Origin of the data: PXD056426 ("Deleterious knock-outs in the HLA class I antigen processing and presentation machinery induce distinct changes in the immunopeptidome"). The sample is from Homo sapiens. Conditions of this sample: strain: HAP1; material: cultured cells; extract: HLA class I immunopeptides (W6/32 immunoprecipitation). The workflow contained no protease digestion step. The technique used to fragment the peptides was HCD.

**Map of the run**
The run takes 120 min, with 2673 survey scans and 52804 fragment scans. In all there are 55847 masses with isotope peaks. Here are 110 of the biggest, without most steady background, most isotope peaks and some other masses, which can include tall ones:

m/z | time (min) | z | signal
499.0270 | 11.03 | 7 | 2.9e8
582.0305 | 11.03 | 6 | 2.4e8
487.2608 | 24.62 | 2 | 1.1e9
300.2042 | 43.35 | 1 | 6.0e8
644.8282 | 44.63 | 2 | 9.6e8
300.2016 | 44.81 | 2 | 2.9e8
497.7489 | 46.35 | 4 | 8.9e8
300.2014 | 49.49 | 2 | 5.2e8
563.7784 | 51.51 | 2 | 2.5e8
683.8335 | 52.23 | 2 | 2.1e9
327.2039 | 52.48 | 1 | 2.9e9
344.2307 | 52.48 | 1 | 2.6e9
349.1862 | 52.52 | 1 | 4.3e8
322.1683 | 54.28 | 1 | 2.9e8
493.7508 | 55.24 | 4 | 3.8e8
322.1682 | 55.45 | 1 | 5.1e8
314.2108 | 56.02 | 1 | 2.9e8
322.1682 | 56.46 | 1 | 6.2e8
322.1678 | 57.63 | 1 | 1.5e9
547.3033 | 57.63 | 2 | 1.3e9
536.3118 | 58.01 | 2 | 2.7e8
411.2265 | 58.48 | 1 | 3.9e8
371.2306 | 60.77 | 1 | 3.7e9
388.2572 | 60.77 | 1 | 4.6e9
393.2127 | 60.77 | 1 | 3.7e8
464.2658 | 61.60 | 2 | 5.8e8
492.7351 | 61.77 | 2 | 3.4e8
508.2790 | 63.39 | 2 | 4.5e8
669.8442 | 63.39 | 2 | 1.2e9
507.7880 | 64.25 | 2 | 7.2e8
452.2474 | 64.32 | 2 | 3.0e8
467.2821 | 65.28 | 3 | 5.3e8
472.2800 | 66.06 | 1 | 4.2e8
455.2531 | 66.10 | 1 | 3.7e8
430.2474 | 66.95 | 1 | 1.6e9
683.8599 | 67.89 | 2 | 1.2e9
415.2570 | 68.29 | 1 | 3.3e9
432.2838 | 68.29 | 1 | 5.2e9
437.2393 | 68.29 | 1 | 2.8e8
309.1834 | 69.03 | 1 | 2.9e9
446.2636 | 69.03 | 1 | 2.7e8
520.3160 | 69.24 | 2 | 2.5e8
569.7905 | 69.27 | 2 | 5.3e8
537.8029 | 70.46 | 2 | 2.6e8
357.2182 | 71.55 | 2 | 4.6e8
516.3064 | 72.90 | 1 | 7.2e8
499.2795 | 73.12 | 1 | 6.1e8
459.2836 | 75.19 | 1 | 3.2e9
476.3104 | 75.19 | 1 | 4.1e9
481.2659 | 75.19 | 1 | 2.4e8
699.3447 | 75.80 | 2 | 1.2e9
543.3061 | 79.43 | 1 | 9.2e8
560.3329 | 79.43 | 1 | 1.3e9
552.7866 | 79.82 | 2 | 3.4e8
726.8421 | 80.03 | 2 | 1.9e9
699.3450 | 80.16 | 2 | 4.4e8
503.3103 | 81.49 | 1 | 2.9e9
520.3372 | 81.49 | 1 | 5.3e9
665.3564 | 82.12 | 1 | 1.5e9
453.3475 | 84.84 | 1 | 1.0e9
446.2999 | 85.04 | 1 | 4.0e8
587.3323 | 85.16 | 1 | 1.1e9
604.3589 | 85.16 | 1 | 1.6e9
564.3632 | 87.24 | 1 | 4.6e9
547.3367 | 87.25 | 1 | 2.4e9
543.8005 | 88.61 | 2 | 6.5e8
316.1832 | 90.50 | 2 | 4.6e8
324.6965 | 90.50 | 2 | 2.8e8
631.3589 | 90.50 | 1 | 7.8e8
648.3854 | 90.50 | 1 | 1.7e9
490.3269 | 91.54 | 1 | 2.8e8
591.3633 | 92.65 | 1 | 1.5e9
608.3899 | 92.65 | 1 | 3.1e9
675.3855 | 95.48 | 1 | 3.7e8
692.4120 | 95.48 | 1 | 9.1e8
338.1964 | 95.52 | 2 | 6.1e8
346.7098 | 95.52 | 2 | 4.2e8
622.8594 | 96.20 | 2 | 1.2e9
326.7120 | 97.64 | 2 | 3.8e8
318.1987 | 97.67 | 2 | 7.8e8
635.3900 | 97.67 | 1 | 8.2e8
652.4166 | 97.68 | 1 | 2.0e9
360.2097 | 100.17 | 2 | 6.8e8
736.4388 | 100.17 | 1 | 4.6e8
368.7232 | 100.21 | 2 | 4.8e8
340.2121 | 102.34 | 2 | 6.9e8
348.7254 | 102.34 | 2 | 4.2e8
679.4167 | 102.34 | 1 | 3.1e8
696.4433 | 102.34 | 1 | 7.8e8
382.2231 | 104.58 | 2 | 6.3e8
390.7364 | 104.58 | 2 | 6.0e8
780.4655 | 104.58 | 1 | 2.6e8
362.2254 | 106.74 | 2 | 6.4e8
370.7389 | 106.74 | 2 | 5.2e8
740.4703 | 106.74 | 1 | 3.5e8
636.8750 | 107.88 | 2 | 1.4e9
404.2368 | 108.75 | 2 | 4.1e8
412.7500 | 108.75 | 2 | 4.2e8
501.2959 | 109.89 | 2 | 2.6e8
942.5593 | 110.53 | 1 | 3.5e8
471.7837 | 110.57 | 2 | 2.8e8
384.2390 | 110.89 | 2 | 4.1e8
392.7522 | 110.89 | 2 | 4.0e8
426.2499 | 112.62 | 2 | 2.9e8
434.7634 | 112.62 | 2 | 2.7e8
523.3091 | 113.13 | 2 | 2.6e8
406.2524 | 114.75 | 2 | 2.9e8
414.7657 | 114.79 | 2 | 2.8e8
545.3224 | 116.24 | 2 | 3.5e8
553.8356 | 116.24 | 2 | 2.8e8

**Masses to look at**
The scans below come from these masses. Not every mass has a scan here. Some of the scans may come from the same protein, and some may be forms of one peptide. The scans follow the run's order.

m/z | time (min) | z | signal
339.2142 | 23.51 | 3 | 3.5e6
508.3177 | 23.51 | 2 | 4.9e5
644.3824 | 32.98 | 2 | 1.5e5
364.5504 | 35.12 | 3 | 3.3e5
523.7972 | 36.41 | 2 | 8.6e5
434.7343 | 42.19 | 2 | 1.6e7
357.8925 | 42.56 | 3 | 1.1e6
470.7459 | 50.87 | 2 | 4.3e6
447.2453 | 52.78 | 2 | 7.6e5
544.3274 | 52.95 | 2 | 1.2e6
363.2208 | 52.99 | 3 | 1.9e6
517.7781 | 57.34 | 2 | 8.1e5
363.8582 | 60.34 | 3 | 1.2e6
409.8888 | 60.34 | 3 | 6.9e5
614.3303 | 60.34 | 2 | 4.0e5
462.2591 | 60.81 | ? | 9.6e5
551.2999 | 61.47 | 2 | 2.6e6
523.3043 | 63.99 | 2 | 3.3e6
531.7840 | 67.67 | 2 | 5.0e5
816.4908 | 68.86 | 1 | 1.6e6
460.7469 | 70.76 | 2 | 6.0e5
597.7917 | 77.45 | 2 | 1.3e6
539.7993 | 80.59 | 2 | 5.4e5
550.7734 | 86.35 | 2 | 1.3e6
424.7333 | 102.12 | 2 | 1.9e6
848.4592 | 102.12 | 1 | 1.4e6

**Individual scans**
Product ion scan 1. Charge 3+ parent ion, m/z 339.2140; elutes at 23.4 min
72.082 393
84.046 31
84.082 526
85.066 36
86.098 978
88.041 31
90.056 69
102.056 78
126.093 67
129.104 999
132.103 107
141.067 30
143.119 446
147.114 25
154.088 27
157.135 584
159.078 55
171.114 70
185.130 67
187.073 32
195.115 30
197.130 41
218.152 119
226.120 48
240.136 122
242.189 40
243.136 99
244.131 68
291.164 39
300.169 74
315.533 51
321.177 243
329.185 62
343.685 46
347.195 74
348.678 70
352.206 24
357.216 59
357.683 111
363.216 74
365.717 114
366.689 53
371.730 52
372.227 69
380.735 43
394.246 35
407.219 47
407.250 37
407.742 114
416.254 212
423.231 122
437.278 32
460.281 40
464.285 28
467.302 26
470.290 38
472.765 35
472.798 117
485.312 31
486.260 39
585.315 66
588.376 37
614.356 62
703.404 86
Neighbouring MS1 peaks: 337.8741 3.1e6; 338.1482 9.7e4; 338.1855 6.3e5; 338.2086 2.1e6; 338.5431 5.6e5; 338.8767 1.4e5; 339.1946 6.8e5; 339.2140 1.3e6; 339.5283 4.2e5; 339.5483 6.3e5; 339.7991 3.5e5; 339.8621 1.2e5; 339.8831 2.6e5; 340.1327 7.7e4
Candidates, best first:
1. ALKDKIEKA (prob. 0.70)
2. AIKDKIEKA (prob. 0.25)
Leucine and isoleucine cannot be told apart here.
Protein: Endoplasmin (HSP90B1, P14625) (or a close relative)
Matched peaks for the leading candidate:
84.046  immonium E-18
84.082  immonium K-17
86.098  immonium L/I
88.041  immonium D
90.056  y1
102.056  immonium E
157.135  a2
185.130  b2
218.152  y2
315.533  y8^3
329.185  y3-18
347.195  y3
352.206  y6^2
357.216  internal LKD
372.227  internal KDK
407.250  y7-18^2
407.742  y7-17^2
416.254  y7^2
460.281  y4
464.285  y8-17^2
472.798  y8^2
485.312  internal LKDK
486.260  internal DKIE
588.376  y5
703.404  y6

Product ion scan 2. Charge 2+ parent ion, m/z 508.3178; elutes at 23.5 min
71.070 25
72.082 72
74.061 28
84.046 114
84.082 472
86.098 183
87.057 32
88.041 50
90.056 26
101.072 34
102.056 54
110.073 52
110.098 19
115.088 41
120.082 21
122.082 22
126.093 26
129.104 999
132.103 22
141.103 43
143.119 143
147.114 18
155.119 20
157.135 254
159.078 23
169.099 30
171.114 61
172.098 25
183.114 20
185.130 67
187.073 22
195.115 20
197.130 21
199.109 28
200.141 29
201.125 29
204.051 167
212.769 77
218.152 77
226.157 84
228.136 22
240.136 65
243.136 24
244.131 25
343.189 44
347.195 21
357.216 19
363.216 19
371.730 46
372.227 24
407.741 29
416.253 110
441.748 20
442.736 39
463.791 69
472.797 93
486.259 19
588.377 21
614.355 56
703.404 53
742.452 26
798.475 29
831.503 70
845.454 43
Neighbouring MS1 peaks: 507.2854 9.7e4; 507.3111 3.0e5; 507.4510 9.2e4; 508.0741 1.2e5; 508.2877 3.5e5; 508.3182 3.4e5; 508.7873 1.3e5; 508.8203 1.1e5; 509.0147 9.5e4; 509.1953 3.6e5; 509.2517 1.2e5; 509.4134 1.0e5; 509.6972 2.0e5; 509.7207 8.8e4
Candidates, best first:
1. ALKDKIEKA (prob. 0.70)
2. AIKDKIEKA (prob. 0.25)
Leucine and isoleucine cannot be told apart here.
Protein: Endoplasmin (HSP90B1, P14625) (or a close relative)
Matched peaks for the leading candidate:
84.046  immonium E-18
84.082  immonium K-17
86.098  immonium L/I
88.041  immonium D
90.056  y1
102.056  immonium E
157.135  a2
185.130  b2
200.141  y2-18
201.125  y2-17
218.152  y2
347.195  y3
357.216  internal LKD
372.227  internal KDK
407.741  y7-17^2
416.253  y7^2
463.791  b8^2
472.797  y8^2
486.259  internal DKIE
588.377  y5
703.404  y6
798.475  b7
831.503  y7

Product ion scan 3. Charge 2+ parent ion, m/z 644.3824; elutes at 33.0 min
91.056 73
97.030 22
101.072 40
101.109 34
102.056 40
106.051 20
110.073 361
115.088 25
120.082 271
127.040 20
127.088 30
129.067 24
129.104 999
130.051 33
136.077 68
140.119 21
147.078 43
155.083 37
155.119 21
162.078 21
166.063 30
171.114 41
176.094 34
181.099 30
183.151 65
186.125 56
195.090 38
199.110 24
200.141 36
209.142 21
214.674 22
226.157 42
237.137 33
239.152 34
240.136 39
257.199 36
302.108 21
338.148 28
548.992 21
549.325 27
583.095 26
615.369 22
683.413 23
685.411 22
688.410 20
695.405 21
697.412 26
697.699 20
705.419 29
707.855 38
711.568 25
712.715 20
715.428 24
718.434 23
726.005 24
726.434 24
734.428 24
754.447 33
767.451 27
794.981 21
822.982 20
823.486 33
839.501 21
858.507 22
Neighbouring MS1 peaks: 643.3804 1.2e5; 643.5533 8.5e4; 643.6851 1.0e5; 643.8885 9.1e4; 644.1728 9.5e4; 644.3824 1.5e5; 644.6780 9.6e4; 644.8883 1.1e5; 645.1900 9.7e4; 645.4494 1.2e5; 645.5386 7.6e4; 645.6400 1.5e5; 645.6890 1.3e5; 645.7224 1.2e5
Candidates, best first: no reliable match

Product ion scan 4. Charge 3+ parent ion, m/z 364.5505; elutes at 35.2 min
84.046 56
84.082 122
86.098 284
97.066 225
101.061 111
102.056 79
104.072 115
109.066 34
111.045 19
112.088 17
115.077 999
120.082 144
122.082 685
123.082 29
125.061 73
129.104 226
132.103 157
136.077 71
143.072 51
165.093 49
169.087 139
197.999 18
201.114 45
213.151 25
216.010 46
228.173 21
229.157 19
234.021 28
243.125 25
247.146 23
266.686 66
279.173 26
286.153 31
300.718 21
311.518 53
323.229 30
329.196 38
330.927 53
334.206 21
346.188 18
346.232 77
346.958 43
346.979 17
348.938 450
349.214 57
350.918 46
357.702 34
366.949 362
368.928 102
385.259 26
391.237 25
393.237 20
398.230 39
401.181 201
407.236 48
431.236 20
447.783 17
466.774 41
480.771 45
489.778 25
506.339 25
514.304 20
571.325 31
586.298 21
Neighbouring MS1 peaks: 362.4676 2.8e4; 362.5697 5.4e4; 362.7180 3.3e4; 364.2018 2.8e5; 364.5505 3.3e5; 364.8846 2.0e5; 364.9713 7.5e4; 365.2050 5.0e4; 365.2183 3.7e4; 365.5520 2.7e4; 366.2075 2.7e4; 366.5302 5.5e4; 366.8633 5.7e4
Candidates, best first:
1. REDGKKVFL (prob. 0.99)
Protein: Tubby protein homolog (TUB, P50607)
Matched peaks:
84.046  immonium E-18
84.082  immonium K-17
86.098  immonium L/I
102.056  immonium E
112.088  immonium R-17
120.082  immonium F
132.103  y1
279.173  y2
286.153  b2
346.232  y6^2
357.702  b6^2
398.230  b7-18^2
401.181  b3
407.236  b7^2
480.771  b8^2
506.339  y4
586.298  b5

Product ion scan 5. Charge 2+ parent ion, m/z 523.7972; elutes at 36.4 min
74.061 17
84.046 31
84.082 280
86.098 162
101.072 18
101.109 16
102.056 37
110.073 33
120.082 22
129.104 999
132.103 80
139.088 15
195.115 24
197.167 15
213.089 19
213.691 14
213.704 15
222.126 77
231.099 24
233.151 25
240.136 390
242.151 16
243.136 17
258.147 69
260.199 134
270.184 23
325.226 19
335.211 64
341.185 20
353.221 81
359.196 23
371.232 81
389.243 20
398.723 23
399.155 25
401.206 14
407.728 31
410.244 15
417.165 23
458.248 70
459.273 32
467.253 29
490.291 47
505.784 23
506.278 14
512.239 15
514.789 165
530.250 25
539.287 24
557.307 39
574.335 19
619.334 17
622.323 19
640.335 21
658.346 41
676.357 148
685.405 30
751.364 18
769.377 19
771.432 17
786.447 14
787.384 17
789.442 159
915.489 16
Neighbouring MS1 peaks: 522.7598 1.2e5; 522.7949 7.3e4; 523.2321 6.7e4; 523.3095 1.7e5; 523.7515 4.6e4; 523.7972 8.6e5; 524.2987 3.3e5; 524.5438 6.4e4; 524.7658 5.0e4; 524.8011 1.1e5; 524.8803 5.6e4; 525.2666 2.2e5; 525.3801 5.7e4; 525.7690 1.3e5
Candidates, best first:
1. EKLGETEKL (prob. 0.99)
Protein: Importin subunit alpha-1 (KPNA2, P52292)
Matched peaks:
74.061  immonium T
84.046  immonium E-18
84.082  immonium K-17
86.098  immonium L/I
101.109  immonium K
102.056  a1
132.103  y1
213.089  internal ET-18
231.099  internal ET
240.136  b2-18
258.147  b2
260.199  y2
341.185  internal TEK-18
353.221  b3-18
359.196  internal TEK
371.232  b3
389.243  y3
401.206  internal LGET
410.244  b4-18
417.165  internal GETE
458.248  b8^2
459.273  y8^2
490.291  y4
514.789  parent-18^2
539.287  b5-18
619.334  y5
640.335  b6-18
658.346  b6
676.357  y6
769.377  b7-18
771.432  y7-18
787.384  b7
789.442  y7
915.489  b8

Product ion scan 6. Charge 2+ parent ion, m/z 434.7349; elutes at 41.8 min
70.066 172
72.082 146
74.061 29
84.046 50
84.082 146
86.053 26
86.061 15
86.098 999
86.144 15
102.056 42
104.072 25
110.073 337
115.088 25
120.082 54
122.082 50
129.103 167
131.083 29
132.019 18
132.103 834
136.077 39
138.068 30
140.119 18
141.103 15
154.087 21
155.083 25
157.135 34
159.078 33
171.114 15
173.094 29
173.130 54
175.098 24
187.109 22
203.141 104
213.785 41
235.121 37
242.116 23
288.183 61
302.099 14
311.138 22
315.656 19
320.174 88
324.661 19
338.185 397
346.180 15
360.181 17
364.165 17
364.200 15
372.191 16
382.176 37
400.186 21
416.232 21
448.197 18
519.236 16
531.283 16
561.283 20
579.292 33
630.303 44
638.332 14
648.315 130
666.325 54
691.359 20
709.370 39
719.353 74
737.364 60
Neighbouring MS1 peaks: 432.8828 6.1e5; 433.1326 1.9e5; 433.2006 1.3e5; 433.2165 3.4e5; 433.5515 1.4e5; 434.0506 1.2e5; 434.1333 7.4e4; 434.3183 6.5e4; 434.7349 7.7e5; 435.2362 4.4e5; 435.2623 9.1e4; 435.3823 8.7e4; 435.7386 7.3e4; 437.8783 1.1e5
Candidates, best first:
1. SLHPGSSAL (prob. 0.99)
Protein: Branched-chain-amino-acid aminotransferase, cytosolic (BCAT1, P54687)
Matched peaks:
70.066  immonium P
86.098  immonium L/I
110.073  immonium H
131.083  internal SA-28
132.103  y1
155.083  internal PG
159.078  internal SA
173.130  a2
203.141  y2
235.121  internal HP
242.116  internal PGS
320.174  b3-18
324.661  b7-18^2
338.185  b3
360.181  b8-18^2
400.186  internal PGSSA
531.283  y6
561.283  b6-18
579.292  b6
638.332  a7
648.315  b7-18
666.325  b7
709.370  a8
719.353  b8-18
737.364  b8

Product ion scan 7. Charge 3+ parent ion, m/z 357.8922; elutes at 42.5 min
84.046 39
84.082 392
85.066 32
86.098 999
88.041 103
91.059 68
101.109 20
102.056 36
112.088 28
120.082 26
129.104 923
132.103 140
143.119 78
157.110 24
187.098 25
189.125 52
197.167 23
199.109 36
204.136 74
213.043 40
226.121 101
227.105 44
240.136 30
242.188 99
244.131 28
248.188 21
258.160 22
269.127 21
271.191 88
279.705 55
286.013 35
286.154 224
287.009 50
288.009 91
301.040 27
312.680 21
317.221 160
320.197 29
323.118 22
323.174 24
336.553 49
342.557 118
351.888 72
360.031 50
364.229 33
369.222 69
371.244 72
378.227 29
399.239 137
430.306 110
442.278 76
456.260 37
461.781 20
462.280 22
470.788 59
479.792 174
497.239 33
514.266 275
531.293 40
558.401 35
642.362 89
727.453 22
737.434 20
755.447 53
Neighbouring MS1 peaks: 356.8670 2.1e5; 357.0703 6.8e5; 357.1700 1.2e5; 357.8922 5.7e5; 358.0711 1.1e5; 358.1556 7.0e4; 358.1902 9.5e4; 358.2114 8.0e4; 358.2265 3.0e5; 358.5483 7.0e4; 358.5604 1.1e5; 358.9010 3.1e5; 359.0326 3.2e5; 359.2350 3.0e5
Candidates, best first:
1. RELDKIKGL (prob. 0.99)
Protein: Nuclear RNA export factor 1 (NXF1, Q9UBU9)
Matched peaks:
84.046  immonium E-18
84.082  immonium K-17
86.098  immonium L/I
88.041  immonium D
101.109  immonium K
102.056  immonium E
112.088  immonium R-17
132.103  y1
189.125  y2
242.188  internal KI
244.131  internal DK
258.160  a2
269.127  b2-17
271.191  y5-17^2
279.705  y5^2
286.154  b2
312.680  b5-18^2
317.221  y3
351.888  parent-18^3
369.222  b6-18^2
371.244  a3
378.227  b6^2
399.239  b3
430.306  y4
442.278  b7^2
461.781  b8-18^2
462.280  b8-18^2+i
470.788  b8^2
497.239  b4-17
514.266  b4
558.401  y5
642.362  b5
727.453  a6
737.434  b6-18
755.447  b6

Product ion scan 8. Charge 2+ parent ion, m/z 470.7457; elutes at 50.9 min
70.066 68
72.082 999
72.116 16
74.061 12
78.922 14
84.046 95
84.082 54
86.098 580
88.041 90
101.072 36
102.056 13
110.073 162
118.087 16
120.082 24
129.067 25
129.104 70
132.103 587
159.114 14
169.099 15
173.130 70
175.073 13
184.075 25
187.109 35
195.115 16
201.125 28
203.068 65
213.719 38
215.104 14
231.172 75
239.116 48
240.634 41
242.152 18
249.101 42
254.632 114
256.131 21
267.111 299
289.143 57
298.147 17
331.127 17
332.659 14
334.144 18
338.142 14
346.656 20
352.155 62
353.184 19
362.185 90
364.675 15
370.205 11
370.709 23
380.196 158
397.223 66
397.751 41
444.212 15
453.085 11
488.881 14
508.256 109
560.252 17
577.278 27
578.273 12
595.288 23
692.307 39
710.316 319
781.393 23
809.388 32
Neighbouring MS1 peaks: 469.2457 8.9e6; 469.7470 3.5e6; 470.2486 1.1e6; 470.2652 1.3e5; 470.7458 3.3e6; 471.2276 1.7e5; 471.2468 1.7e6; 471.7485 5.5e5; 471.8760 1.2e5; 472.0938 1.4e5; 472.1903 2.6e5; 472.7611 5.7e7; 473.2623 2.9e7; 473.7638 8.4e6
Candidates, best first:
1. HEIQSDVL (prob. 0.99)
Protein: DNA-directed RNA polymerase II subunit RPB3 (POLR2C, P19387)
Matched peaks:
72.082  immonium V
84.046  immonium E-18
86.098  immonium L/I
88.041  immonium D
101.072  immonium Q
102.056  immonium E
110.073  immonium H
132.103  y1
175.073  internal SD-28
187.109  internal DV-28
203.068  internal SD
215.104  internal DV
231.172  y2
239.116  a2
242.152  internal IQ
249.101  b2-18
254.632  b4^2
267.111  b2
289.143  b5-18^2
298.147  b5^2
331.127  internal QSD
346.656  b6-18^2
362.185  b3-18
380.196  b3
444.212  internal IQSD
508.256  b4
577.278  b5-18
578.273  b5-18+i
595.288  b5
692.307  b6-18
710.316  b6
781.393  a7
809.388  b7

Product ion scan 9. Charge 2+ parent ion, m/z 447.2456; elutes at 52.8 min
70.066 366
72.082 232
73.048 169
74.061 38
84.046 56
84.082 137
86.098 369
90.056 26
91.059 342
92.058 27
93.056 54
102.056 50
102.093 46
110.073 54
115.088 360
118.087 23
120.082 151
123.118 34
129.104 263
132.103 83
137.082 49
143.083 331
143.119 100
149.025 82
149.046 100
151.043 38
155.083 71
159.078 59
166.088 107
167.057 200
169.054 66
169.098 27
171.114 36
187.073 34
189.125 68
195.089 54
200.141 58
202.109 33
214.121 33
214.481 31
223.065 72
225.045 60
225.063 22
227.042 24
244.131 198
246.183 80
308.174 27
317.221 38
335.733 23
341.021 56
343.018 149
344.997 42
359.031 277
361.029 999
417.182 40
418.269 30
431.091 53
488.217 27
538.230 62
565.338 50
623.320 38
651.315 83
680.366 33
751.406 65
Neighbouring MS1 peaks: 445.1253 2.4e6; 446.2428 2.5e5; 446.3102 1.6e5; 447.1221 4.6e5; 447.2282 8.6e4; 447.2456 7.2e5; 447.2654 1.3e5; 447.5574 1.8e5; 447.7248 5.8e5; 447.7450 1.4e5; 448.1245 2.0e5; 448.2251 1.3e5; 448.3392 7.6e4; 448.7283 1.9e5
Candidates, best first:
1. AAADFTAKV (prob. 0.99)
Protein: Serine-threonine kinase receptor-associated protein (STRAP, Q9Y3F4)
Matched peaks:
72.082  immonium V
74.061  immonium T
84.082  immonium K-17
115.088  a2
118.087  y1
120.082  immonium F
143.083  b2
214.121  b3
246.183  y2
317.221  y3
418.269  y4
565.338  y5
680.366  y6
751.406  y7

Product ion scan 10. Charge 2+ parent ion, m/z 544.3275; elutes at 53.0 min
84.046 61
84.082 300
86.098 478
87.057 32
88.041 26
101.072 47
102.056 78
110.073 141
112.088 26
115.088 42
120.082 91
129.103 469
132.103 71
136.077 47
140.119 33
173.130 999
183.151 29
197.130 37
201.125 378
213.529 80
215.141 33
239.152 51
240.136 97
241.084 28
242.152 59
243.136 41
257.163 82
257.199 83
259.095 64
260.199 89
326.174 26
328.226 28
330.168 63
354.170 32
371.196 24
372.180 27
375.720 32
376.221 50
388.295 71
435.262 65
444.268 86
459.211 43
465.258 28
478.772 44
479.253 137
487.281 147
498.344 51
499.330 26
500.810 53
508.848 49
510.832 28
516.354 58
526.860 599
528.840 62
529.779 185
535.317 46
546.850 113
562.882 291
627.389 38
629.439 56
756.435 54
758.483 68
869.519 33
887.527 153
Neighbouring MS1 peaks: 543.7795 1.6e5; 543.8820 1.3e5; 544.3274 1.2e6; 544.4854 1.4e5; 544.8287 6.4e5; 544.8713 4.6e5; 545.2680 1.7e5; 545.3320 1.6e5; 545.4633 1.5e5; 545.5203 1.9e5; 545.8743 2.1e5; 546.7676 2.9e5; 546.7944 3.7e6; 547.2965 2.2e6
Candidates, best first:
1. SLEEIQKKL (prob. 0.99)
Protein: Stathmin (STMN1, P16949) (or a close relative)
Matched peaks:
84.046  immonium E-18
84.082  immonium K-17
86.098  immonium L/I
101.072  immonium Q
102.056  immonium E
132.103  y1
173.130  a2
201.125  b2
215.141  internal LE-28
241.084  internal EE-18
242.152  internal IQ
243.136  internal LE
257.163  internal QK
257.199  internal KK
259.095  internal EE
260.199  y2
330.168  b3
354.170  internal LEE-18
371.196  internal EIQ
372.180  internal LEE
388.295  y3
435.262  y7-18^2
444.268  y7^2
459.211  b4
498.344  y4-18
499.330  y4-17
500.810  y8^2
516.354  y4
535.317  parent-18^2
629.439  y5
758.483  y6
869.519  y7-18
887.527  y7

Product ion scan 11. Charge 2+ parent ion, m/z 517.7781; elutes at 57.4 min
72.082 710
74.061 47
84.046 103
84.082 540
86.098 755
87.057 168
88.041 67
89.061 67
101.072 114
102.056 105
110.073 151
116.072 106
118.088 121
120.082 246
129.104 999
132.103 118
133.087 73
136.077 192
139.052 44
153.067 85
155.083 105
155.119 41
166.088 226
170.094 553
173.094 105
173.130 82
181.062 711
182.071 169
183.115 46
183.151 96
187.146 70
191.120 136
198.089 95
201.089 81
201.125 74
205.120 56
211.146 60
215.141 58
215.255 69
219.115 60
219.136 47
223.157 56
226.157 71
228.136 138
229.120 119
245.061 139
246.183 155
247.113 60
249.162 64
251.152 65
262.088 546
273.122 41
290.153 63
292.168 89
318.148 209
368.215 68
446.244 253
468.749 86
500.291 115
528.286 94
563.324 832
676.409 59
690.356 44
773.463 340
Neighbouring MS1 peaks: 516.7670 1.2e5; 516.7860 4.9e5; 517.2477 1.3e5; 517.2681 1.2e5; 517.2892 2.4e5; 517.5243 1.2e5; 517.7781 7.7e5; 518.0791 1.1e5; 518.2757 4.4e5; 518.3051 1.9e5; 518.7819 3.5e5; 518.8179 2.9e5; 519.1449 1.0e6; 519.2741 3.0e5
Candidates, best first:
1. NM[+15.9949]PLPGYKV (prob. 0.99)
Protein: Plastin-3 (PLS3, P13797)
Matched peaks:
72.082  immonium V
84.082  immonium K-17
86.098  immonium L/I
87.057  a1
118.088  y1
136.077  immonium Y
198.089  b2-64
245.061  b2-17
246.183  y2
262.088  b2
318.148  internal PGY
446.244  internal PGYK
528.286  internal PLPGY
563.324  y5
676.409  y6
773.463  y7

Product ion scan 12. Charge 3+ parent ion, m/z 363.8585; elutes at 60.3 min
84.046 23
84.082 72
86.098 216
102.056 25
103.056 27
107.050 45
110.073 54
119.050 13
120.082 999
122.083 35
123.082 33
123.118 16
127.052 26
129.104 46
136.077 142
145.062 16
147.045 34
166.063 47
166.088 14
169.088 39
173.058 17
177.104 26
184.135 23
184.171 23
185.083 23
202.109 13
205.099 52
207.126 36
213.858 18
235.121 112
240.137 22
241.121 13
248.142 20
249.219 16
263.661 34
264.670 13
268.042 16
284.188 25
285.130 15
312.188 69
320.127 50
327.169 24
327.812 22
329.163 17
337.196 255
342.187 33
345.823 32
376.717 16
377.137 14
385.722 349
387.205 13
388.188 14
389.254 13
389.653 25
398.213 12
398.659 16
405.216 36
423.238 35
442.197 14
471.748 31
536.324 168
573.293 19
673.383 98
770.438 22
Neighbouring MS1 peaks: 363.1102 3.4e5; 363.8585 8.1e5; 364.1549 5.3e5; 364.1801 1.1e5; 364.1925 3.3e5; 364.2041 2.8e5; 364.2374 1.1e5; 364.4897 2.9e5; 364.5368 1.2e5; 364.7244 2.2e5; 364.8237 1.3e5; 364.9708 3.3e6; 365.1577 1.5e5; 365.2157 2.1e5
Candidates, best first:
1. FGDPHLRTF (prob. 0.99)
Protein: Repulsive guidance molecule A (RGMA, Q96B86) (or a close relative)
Matched peaks:
86.098  immonium L/I
110.073  immonium H
120.082  immonium F
145.062  internal GD-28
166.088  y1
173.058  internal GD
177.104  a2
205.099  b2
207.126  internal PH-28
235.121  internal PH
320.127  b3
337.196  y5^2
376.717  y6-18^2
385.722  y6^2
423.238  y3
471.748  y8^2
536.324  y4
673.383  y5
770.438  y6

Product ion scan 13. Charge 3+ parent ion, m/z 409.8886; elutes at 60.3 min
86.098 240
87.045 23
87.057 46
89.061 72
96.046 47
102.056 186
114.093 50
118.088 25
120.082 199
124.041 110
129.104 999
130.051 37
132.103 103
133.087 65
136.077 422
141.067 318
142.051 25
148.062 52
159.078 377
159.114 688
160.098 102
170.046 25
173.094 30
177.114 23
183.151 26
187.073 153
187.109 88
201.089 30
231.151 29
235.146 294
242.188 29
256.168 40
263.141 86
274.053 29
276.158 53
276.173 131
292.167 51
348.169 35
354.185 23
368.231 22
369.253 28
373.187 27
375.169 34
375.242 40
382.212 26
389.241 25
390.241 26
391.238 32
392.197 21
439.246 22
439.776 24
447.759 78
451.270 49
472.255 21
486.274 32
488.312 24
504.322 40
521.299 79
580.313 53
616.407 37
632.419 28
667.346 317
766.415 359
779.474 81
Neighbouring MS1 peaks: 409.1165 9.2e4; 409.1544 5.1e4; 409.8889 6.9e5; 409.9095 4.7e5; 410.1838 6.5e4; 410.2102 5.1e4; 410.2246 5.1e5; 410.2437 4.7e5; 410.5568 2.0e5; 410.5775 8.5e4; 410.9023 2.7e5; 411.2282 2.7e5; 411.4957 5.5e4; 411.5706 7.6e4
Candidates, best first:
1. GEFKVSERYL (prob. 0.99)
Protein: Branched-chain-amino-acid aminotransferase, cytosolic (BCAT1, P54687)
Matched peaks:
86.098  immonium L/I
102.056  immonium E
114.093  y1-18
120.082  immonium F
132.103  y1
136.077  immonium Y
159.078  a2
187.073  b2
373.187  internal SER
375.242  internal FKV
439.246  y7-17^2
447.759  y7^2
451.270  y3
472.255  internal VSER
521.299  y8^2
580.313  y4
667.346  y5
766.415  y6

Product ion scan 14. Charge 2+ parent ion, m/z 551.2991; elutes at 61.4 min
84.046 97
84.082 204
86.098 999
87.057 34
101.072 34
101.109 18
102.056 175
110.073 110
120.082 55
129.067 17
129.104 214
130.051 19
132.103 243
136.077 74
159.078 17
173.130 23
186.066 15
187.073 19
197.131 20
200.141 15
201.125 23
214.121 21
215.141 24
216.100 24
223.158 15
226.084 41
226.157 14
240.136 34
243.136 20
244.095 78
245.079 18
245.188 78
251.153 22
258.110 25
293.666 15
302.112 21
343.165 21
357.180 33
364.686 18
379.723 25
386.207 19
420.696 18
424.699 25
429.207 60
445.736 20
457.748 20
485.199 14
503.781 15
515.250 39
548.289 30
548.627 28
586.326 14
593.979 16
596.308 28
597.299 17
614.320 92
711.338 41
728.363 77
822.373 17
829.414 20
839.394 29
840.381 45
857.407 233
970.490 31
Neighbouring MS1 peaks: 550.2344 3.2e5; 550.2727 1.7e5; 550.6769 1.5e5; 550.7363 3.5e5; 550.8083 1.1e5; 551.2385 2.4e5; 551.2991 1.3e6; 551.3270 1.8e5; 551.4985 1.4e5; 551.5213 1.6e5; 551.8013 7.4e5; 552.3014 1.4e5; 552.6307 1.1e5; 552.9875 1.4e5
Candidates, best first:
1. KEQEVNELL (prob. 0.99)
Protein: Ankycorbin (RAI14, Q9P0K7)
Matched peaks:
84.046  immonium E-18
84.082  immonium K-17
86.098  immonium L/I
87.057  immonium N
101.072  immonium Q
101.109  a1
102.056  immonium E
132.103  y1
214.121  internal VN
215.141  internal EL-28
216.100  internal NE-28
226.084  internal NE-18
240.136  b2-18
243.136  internal EL
244.095  internal NE
245.188  y2
258.110  internal EQ
343.165  internal EVN
357.180  internal QEV
364.686  b6^2
386.207  b3
420.696  b7-17^2
429.207  b7^2
515.250  b4
586.326  a5
596.308  b5-18
614.320  b5
711.338  b6-17
728.363  b6
829.414  a7
839.394  b7-18
840.381  b7-17
857.407  b7
970.490  b8

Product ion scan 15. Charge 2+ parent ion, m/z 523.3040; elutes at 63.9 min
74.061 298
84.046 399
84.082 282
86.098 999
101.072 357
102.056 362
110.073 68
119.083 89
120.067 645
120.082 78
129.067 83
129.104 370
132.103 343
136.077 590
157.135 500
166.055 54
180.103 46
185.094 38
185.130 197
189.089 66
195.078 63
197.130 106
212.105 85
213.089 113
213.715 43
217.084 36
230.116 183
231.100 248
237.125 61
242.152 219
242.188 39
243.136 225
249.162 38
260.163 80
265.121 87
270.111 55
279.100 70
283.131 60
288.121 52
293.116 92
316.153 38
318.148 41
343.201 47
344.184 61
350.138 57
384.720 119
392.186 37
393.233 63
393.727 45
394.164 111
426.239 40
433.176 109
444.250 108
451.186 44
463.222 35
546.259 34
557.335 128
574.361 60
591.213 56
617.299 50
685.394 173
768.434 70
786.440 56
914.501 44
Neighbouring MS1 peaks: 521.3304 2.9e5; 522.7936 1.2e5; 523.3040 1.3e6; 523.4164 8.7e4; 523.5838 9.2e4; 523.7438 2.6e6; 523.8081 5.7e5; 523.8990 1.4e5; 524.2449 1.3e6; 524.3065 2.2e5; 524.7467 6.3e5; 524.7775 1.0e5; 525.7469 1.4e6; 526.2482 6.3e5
Candidates, best first:
1. KLSDLQTQL (prob. 0.99)
Protein: DNA-directed RNA polymerase II subunit RPB3 (POLR2C, P19387)
Matched peaks:
74.061  immonium T
84.046  immonium Q-17
84.082  immonium K-17
86.098  immonium L/I
101.072  immonium Q
132.103  y1
242.152  y2-18
242.188  b2
243.136  y2-17
260.163  y2
316.153  internal LSD
343.201  b6^2
344.184  y3-17
384.720  b7-18^2
393.727  b7^2
426.239  b4-18
444.250  b4
557.335  b5
685.394  b6
768.434  b7-18
786.440  b7
914.501  b8

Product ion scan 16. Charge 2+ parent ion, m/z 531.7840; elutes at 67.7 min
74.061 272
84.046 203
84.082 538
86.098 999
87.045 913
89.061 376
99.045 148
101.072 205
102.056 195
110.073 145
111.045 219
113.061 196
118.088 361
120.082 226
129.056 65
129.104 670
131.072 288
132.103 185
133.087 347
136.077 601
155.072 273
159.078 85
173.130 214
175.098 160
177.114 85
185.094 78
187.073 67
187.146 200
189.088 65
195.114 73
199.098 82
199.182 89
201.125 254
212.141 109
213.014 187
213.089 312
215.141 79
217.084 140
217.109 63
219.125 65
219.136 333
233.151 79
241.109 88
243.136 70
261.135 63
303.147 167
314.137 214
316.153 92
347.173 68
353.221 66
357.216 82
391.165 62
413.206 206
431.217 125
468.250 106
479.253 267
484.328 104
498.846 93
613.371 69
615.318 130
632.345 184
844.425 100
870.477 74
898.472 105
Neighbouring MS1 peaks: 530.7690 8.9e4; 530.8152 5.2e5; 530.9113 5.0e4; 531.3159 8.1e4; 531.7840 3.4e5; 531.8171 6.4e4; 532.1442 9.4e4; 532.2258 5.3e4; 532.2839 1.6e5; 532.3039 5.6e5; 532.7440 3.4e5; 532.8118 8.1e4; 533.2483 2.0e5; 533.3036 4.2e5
Candidates, best first:
1. KLDFQPDTV (prob. 0.99)
Protein: UPF0606 protein KIAA1549 (KIAA1549, Q9HCM3)
Matched peaks:
74.061  immonium T
84.046  immonium Q-17
84.082  immonium K-17
86.098  immonium L/I
101.072  immonium Q
118.088  y1
120.082  immonium F
201.125  y2-18
219.136  y2
314.137  internal PDT
316.153  y3-18
357.216  b3
391.165  internal DFQ
413.206  y4-18
431.217  y4
615.318  b5-17
632.345  b5
844.425  b7

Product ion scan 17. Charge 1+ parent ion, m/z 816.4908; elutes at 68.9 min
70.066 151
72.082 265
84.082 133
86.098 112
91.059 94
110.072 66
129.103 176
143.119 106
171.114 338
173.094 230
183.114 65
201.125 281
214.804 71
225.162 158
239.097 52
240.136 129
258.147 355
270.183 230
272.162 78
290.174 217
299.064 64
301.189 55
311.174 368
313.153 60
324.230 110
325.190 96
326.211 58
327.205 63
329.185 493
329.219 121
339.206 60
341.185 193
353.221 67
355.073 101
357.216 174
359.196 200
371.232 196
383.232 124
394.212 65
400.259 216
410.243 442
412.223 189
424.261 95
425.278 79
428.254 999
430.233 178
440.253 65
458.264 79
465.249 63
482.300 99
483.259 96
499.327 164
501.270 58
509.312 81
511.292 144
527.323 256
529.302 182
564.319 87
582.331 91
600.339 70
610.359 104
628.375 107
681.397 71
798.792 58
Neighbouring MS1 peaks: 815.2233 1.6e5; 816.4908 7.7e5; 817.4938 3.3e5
Candidates, best first:
1. AVVTGVTAV (prob. 0.75)
2. VGIASVTLG (prob. 0.20)
Different peptides fit this precursor.
Protein: Alpha-synuclein (SNCA, P37840), if the peptide is right
Matched peaks for the leading candidate:
72.082  immonium V
143.119  a2
171.114  b2
240.136  internal VTG-18
258.147  internal VTG
270.183  b3
272.162  y3-18
290.174  y3
329.185  internal GVTA
353.221  b4-18
357.216  internal VVTG
359.196  internal TGVT
371.232  b4
400.259  a5
410.243  b5-18
428.254  b5
499.327  a6
509.312  b6-18
527.323  b6
529.302  y6-18
610.359  b7-18
628.375  b7
681.397  b8-18

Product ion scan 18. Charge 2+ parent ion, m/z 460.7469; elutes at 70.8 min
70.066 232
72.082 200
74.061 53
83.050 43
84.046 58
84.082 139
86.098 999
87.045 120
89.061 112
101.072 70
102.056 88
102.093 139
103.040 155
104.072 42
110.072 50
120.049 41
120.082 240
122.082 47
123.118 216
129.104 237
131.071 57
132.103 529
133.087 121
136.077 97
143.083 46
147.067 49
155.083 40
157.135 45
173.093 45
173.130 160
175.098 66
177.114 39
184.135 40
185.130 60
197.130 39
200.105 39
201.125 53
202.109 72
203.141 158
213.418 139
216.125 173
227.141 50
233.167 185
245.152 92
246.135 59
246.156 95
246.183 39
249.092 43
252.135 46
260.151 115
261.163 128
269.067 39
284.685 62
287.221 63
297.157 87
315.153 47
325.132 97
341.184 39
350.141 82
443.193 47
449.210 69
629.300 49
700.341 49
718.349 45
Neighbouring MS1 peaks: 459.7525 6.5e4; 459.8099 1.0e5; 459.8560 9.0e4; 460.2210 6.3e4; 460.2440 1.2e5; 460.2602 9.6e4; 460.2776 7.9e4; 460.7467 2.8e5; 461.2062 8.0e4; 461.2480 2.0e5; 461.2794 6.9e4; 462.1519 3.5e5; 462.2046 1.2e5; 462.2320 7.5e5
Candidates, best first:
1. TTM[+15.9949]VPTAAL (prob. 0.99)
Protein: GPI-anchor transamidase component GPAA1 (GPAA1, O43292)
Matched peaks:
70.066  immonium P
72.082  immonium V
74.061  a1
86.098  immonium L/I
132.103  y1
185.130  y2-18
203.141  y2
341.184  internal PTAA
350.141  b3
449.210  b4
629.300  b6-18
700.341  b7-18
718.349  b7

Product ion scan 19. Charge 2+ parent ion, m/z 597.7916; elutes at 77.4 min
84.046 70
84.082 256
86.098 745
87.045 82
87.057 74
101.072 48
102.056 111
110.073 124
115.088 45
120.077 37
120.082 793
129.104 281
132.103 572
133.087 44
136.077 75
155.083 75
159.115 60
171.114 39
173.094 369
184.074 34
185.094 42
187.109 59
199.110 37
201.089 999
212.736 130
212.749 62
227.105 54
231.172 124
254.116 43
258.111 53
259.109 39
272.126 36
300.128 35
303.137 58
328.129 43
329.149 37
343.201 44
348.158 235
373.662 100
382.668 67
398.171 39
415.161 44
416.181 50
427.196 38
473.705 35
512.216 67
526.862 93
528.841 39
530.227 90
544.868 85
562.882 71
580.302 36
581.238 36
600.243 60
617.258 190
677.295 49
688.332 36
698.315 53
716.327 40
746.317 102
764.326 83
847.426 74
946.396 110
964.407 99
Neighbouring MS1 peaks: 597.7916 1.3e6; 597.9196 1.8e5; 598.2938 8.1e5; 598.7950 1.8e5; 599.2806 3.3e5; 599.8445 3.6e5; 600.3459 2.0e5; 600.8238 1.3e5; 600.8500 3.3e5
Candidates, best first:
1. AEFPSSGSNSVL (prob. 0.90)
Protein: AT-rich interactive domain-containing protein 4B (ARID4B, Q4LE39)
Matched peaks:
84.046  immonium E-18
86.098  immonium L/I
87.057  immonium N
102.056  immonium E
120.082  immonium F
132.103  y1
159.115  internal SV-28
173.094  a2
185.094  internal PS
187.109  internal SV
201.089  b2
231.172  y2
254.116  internal PSS-18
259.109  internal GSN
272.126  internal PSS
329.149  internal PSSG
348.158  b3
416.181  internal PSSGS
530.227  internal PSSGSN
847.426  y9
946.396  b10-18
964.407  b10

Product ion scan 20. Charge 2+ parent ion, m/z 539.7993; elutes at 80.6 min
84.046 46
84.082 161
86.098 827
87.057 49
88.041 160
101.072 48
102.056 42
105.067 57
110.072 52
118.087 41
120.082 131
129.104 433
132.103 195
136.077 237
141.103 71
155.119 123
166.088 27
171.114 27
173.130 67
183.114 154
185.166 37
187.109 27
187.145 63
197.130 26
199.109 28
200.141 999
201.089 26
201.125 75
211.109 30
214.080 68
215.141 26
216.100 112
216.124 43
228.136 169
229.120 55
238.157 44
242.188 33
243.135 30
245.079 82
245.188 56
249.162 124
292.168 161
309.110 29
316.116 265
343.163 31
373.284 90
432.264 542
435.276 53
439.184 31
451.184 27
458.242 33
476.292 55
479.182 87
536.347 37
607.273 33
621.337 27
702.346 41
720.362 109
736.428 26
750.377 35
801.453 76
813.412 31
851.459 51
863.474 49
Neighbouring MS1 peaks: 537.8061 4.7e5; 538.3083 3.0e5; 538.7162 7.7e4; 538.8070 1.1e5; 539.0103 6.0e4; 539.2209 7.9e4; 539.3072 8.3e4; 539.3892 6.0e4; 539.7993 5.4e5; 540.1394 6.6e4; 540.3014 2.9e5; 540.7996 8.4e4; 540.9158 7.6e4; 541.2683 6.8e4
Candidates, best first:
1. NIDEAYKIL (prob. 0.99)
Protein: Replication factor C subunit 2 (RFC2, P35250)
Matched peaks:
84.046  immonium E-18
84.082  immonium K-17
86.098  immonium L/I
87.057  a1
88.041  immonium D
102.056  immonium E
132.103  y1
136.077  immonium Y
200.141  a2
211.109  b2-17
228.136  b2
245.188  y2
316.116  internal DEA
343.163  b3
373.284  y3
476.292  internal AYKI
479.182  internal DEAY
536.347  y4
736.428  y6
851.459  y7

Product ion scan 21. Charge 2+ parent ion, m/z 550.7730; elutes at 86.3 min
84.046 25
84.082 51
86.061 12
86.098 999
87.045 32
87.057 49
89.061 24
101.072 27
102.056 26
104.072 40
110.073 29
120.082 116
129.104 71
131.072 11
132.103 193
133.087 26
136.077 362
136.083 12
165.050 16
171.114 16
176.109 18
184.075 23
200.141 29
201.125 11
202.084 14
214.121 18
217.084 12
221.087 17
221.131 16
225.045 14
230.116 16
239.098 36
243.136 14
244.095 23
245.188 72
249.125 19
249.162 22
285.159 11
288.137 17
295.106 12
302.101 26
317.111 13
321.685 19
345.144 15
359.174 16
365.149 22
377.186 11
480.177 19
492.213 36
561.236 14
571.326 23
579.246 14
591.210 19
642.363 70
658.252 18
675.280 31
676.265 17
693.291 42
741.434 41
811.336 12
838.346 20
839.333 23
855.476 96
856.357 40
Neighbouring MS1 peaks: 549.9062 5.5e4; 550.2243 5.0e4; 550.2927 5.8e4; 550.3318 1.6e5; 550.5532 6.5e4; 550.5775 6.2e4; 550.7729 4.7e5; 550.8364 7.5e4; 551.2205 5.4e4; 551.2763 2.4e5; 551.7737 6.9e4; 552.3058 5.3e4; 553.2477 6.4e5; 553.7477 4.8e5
Candidates, best first:
1. FTQDSNYLL (prob. 0.98)
Protein: Serine-threonine kinase receptor-associated protein (STRAP, Q9Y3F4)
Matched peaks:
84.046  immonium Q-17
86.098  immonium L/I
87.057  immonium N
101.072  immonium Q
120.082  immonium F
132.103  y1
136.077  immonium Y
184.075  internal SN-18
202.084  internal SN
221.131  a2
230.116  internal TQ
244.095  internal QD
245.188  y2
249.125  b2
317.111  internal DSN
345.144  internal TQD
359.174  b3-18
365.149  internal SNY
377.186  b3
480.177  internal DSNY
492.213  b4
561.236  b5-18
579.246  b5
675.280  b6-18
676.265  b6-17
693.291  b6
838.346  b7-18
839.333  b7-17
856.357  b7

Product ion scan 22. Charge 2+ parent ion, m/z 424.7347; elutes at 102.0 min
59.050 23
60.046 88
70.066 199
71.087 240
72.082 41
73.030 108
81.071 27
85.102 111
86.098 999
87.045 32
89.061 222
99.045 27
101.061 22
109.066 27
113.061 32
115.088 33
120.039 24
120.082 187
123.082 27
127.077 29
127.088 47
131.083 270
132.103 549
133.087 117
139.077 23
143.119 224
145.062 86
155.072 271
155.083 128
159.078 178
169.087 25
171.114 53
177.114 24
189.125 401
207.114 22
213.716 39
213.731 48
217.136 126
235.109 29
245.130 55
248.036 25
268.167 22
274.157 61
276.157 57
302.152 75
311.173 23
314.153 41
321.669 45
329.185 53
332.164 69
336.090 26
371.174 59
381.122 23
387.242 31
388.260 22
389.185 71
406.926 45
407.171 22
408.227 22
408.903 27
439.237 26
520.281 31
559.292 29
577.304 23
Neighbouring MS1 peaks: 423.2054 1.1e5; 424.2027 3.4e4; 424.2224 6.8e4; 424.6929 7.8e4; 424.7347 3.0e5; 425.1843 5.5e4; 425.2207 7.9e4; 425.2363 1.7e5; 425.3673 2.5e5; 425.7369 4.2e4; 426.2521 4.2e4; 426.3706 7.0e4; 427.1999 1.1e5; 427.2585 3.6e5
Candidates, best first:
1. SAIGPFSGL (prob. 0.98)
Protein: KRR1 small subunit processome component homolog (KRR1, Q13601)
Matched peaks:
60.046  a1
70.066  immonium P
86.098  immonium L/I
120.082  immonium F
127.088  internal GP-28
131.083  a2
132.103  y1
145.062  internal SG
155.083  internal GP
159.078  b2
171.114  y2-18
189.125  y2
207.114  internal FS-28
217.136  internal PF-28
235.109  internal FS
245.130  internal PF
268.167  internal IGP
276.157  y3
302.152  internal GPF
311.173  b4-18
314.153  internal PFS-18
329.185  b4
332.164  internal PFS
389.185  internal GPFS
408.227  b5-18
520.281  y5
559.292  y6-18
577.304  y6

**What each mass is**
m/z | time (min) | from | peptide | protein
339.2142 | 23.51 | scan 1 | ALKDKIEKA (I or L uncertain) | HSP90B1 (or a close relative)
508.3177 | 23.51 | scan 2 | ALKDKIEKA (I or L uncertain) | HSP90B1 (or a close relative)
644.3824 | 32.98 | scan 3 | unknown | -
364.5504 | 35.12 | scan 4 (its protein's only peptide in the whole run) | REDGKKVFL | TUB (rests on one peptide)
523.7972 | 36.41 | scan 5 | EKLGETEKL | KPNA2
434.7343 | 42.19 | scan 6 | SLHPGSSAL | BCAT1
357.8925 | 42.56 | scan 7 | RELDKIKGL | NXF1
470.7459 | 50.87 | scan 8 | HEIQSDVL | POLR2C
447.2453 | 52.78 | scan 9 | AAADFTAKV | STRAP
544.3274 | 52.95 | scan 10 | SLEEIQKKL | STMN1 (or a close relative)
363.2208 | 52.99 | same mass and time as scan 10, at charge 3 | SLEEIQKKL | STMN1 (or a close relative)
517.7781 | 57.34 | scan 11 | NM[+15.9949]PLPGYKV | PLS3
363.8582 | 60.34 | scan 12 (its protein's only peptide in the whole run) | FGDPHLRTF | RGMA (or a close relative) (rests on one peptide)
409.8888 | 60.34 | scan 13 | GEFKVSERYL | BCAT1
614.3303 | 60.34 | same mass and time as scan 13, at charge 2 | GEFKVSERYL | BCAT1
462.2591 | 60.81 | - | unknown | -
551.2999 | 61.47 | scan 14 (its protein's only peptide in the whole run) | KEQEVNELL | RAI14 (rests on one peptide)
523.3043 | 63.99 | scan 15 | KLSDLQTQL | POLR2C
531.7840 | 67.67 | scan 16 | KLDFQPDTV | KIAA1549
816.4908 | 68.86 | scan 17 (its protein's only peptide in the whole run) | AVVTGVTAV (uncertain) | SNCA, if the peptide is right (rests on one peptide)
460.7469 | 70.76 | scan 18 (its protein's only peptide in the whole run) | TTM[+15.9949]VPTAAL | GPAA1 (rests on one peptide)
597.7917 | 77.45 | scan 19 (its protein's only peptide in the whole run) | AEFPSSGSNSVL | ARID4B (rests on one peptide)
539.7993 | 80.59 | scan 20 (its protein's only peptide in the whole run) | NIDEAYKIL | RFC2 (rests on one peptide)
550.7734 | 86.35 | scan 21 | FTQDSNYLL | STRAP
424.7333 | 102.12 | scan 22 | SAIGPFSGL | KRR1
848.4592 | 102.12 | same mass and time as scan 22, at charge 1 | SAIGPFSGL | KRR1

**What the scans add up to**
- Scans 6 and 13: 2 peptides of Branched-chain-amino-acid aminotransferase, cytosolic (BCAT1, P54687). These scans cover residues 80-88 and 302-311 of its 386 residues.
- Scans 8 and 15: 2 peptides of DNA-directed RNA polymerase II subunit RPB3 (POLR2C, P19387). These scans cover residues 255-263 and 265-272 of its 275 residues.
- Scans 9 and 21: 2 peptides of Serine-threonine kinase receptor-associated protein (STRAP, Q9Y3F4). These scans cover residues 77-85 and 108-116 of its 350 residues.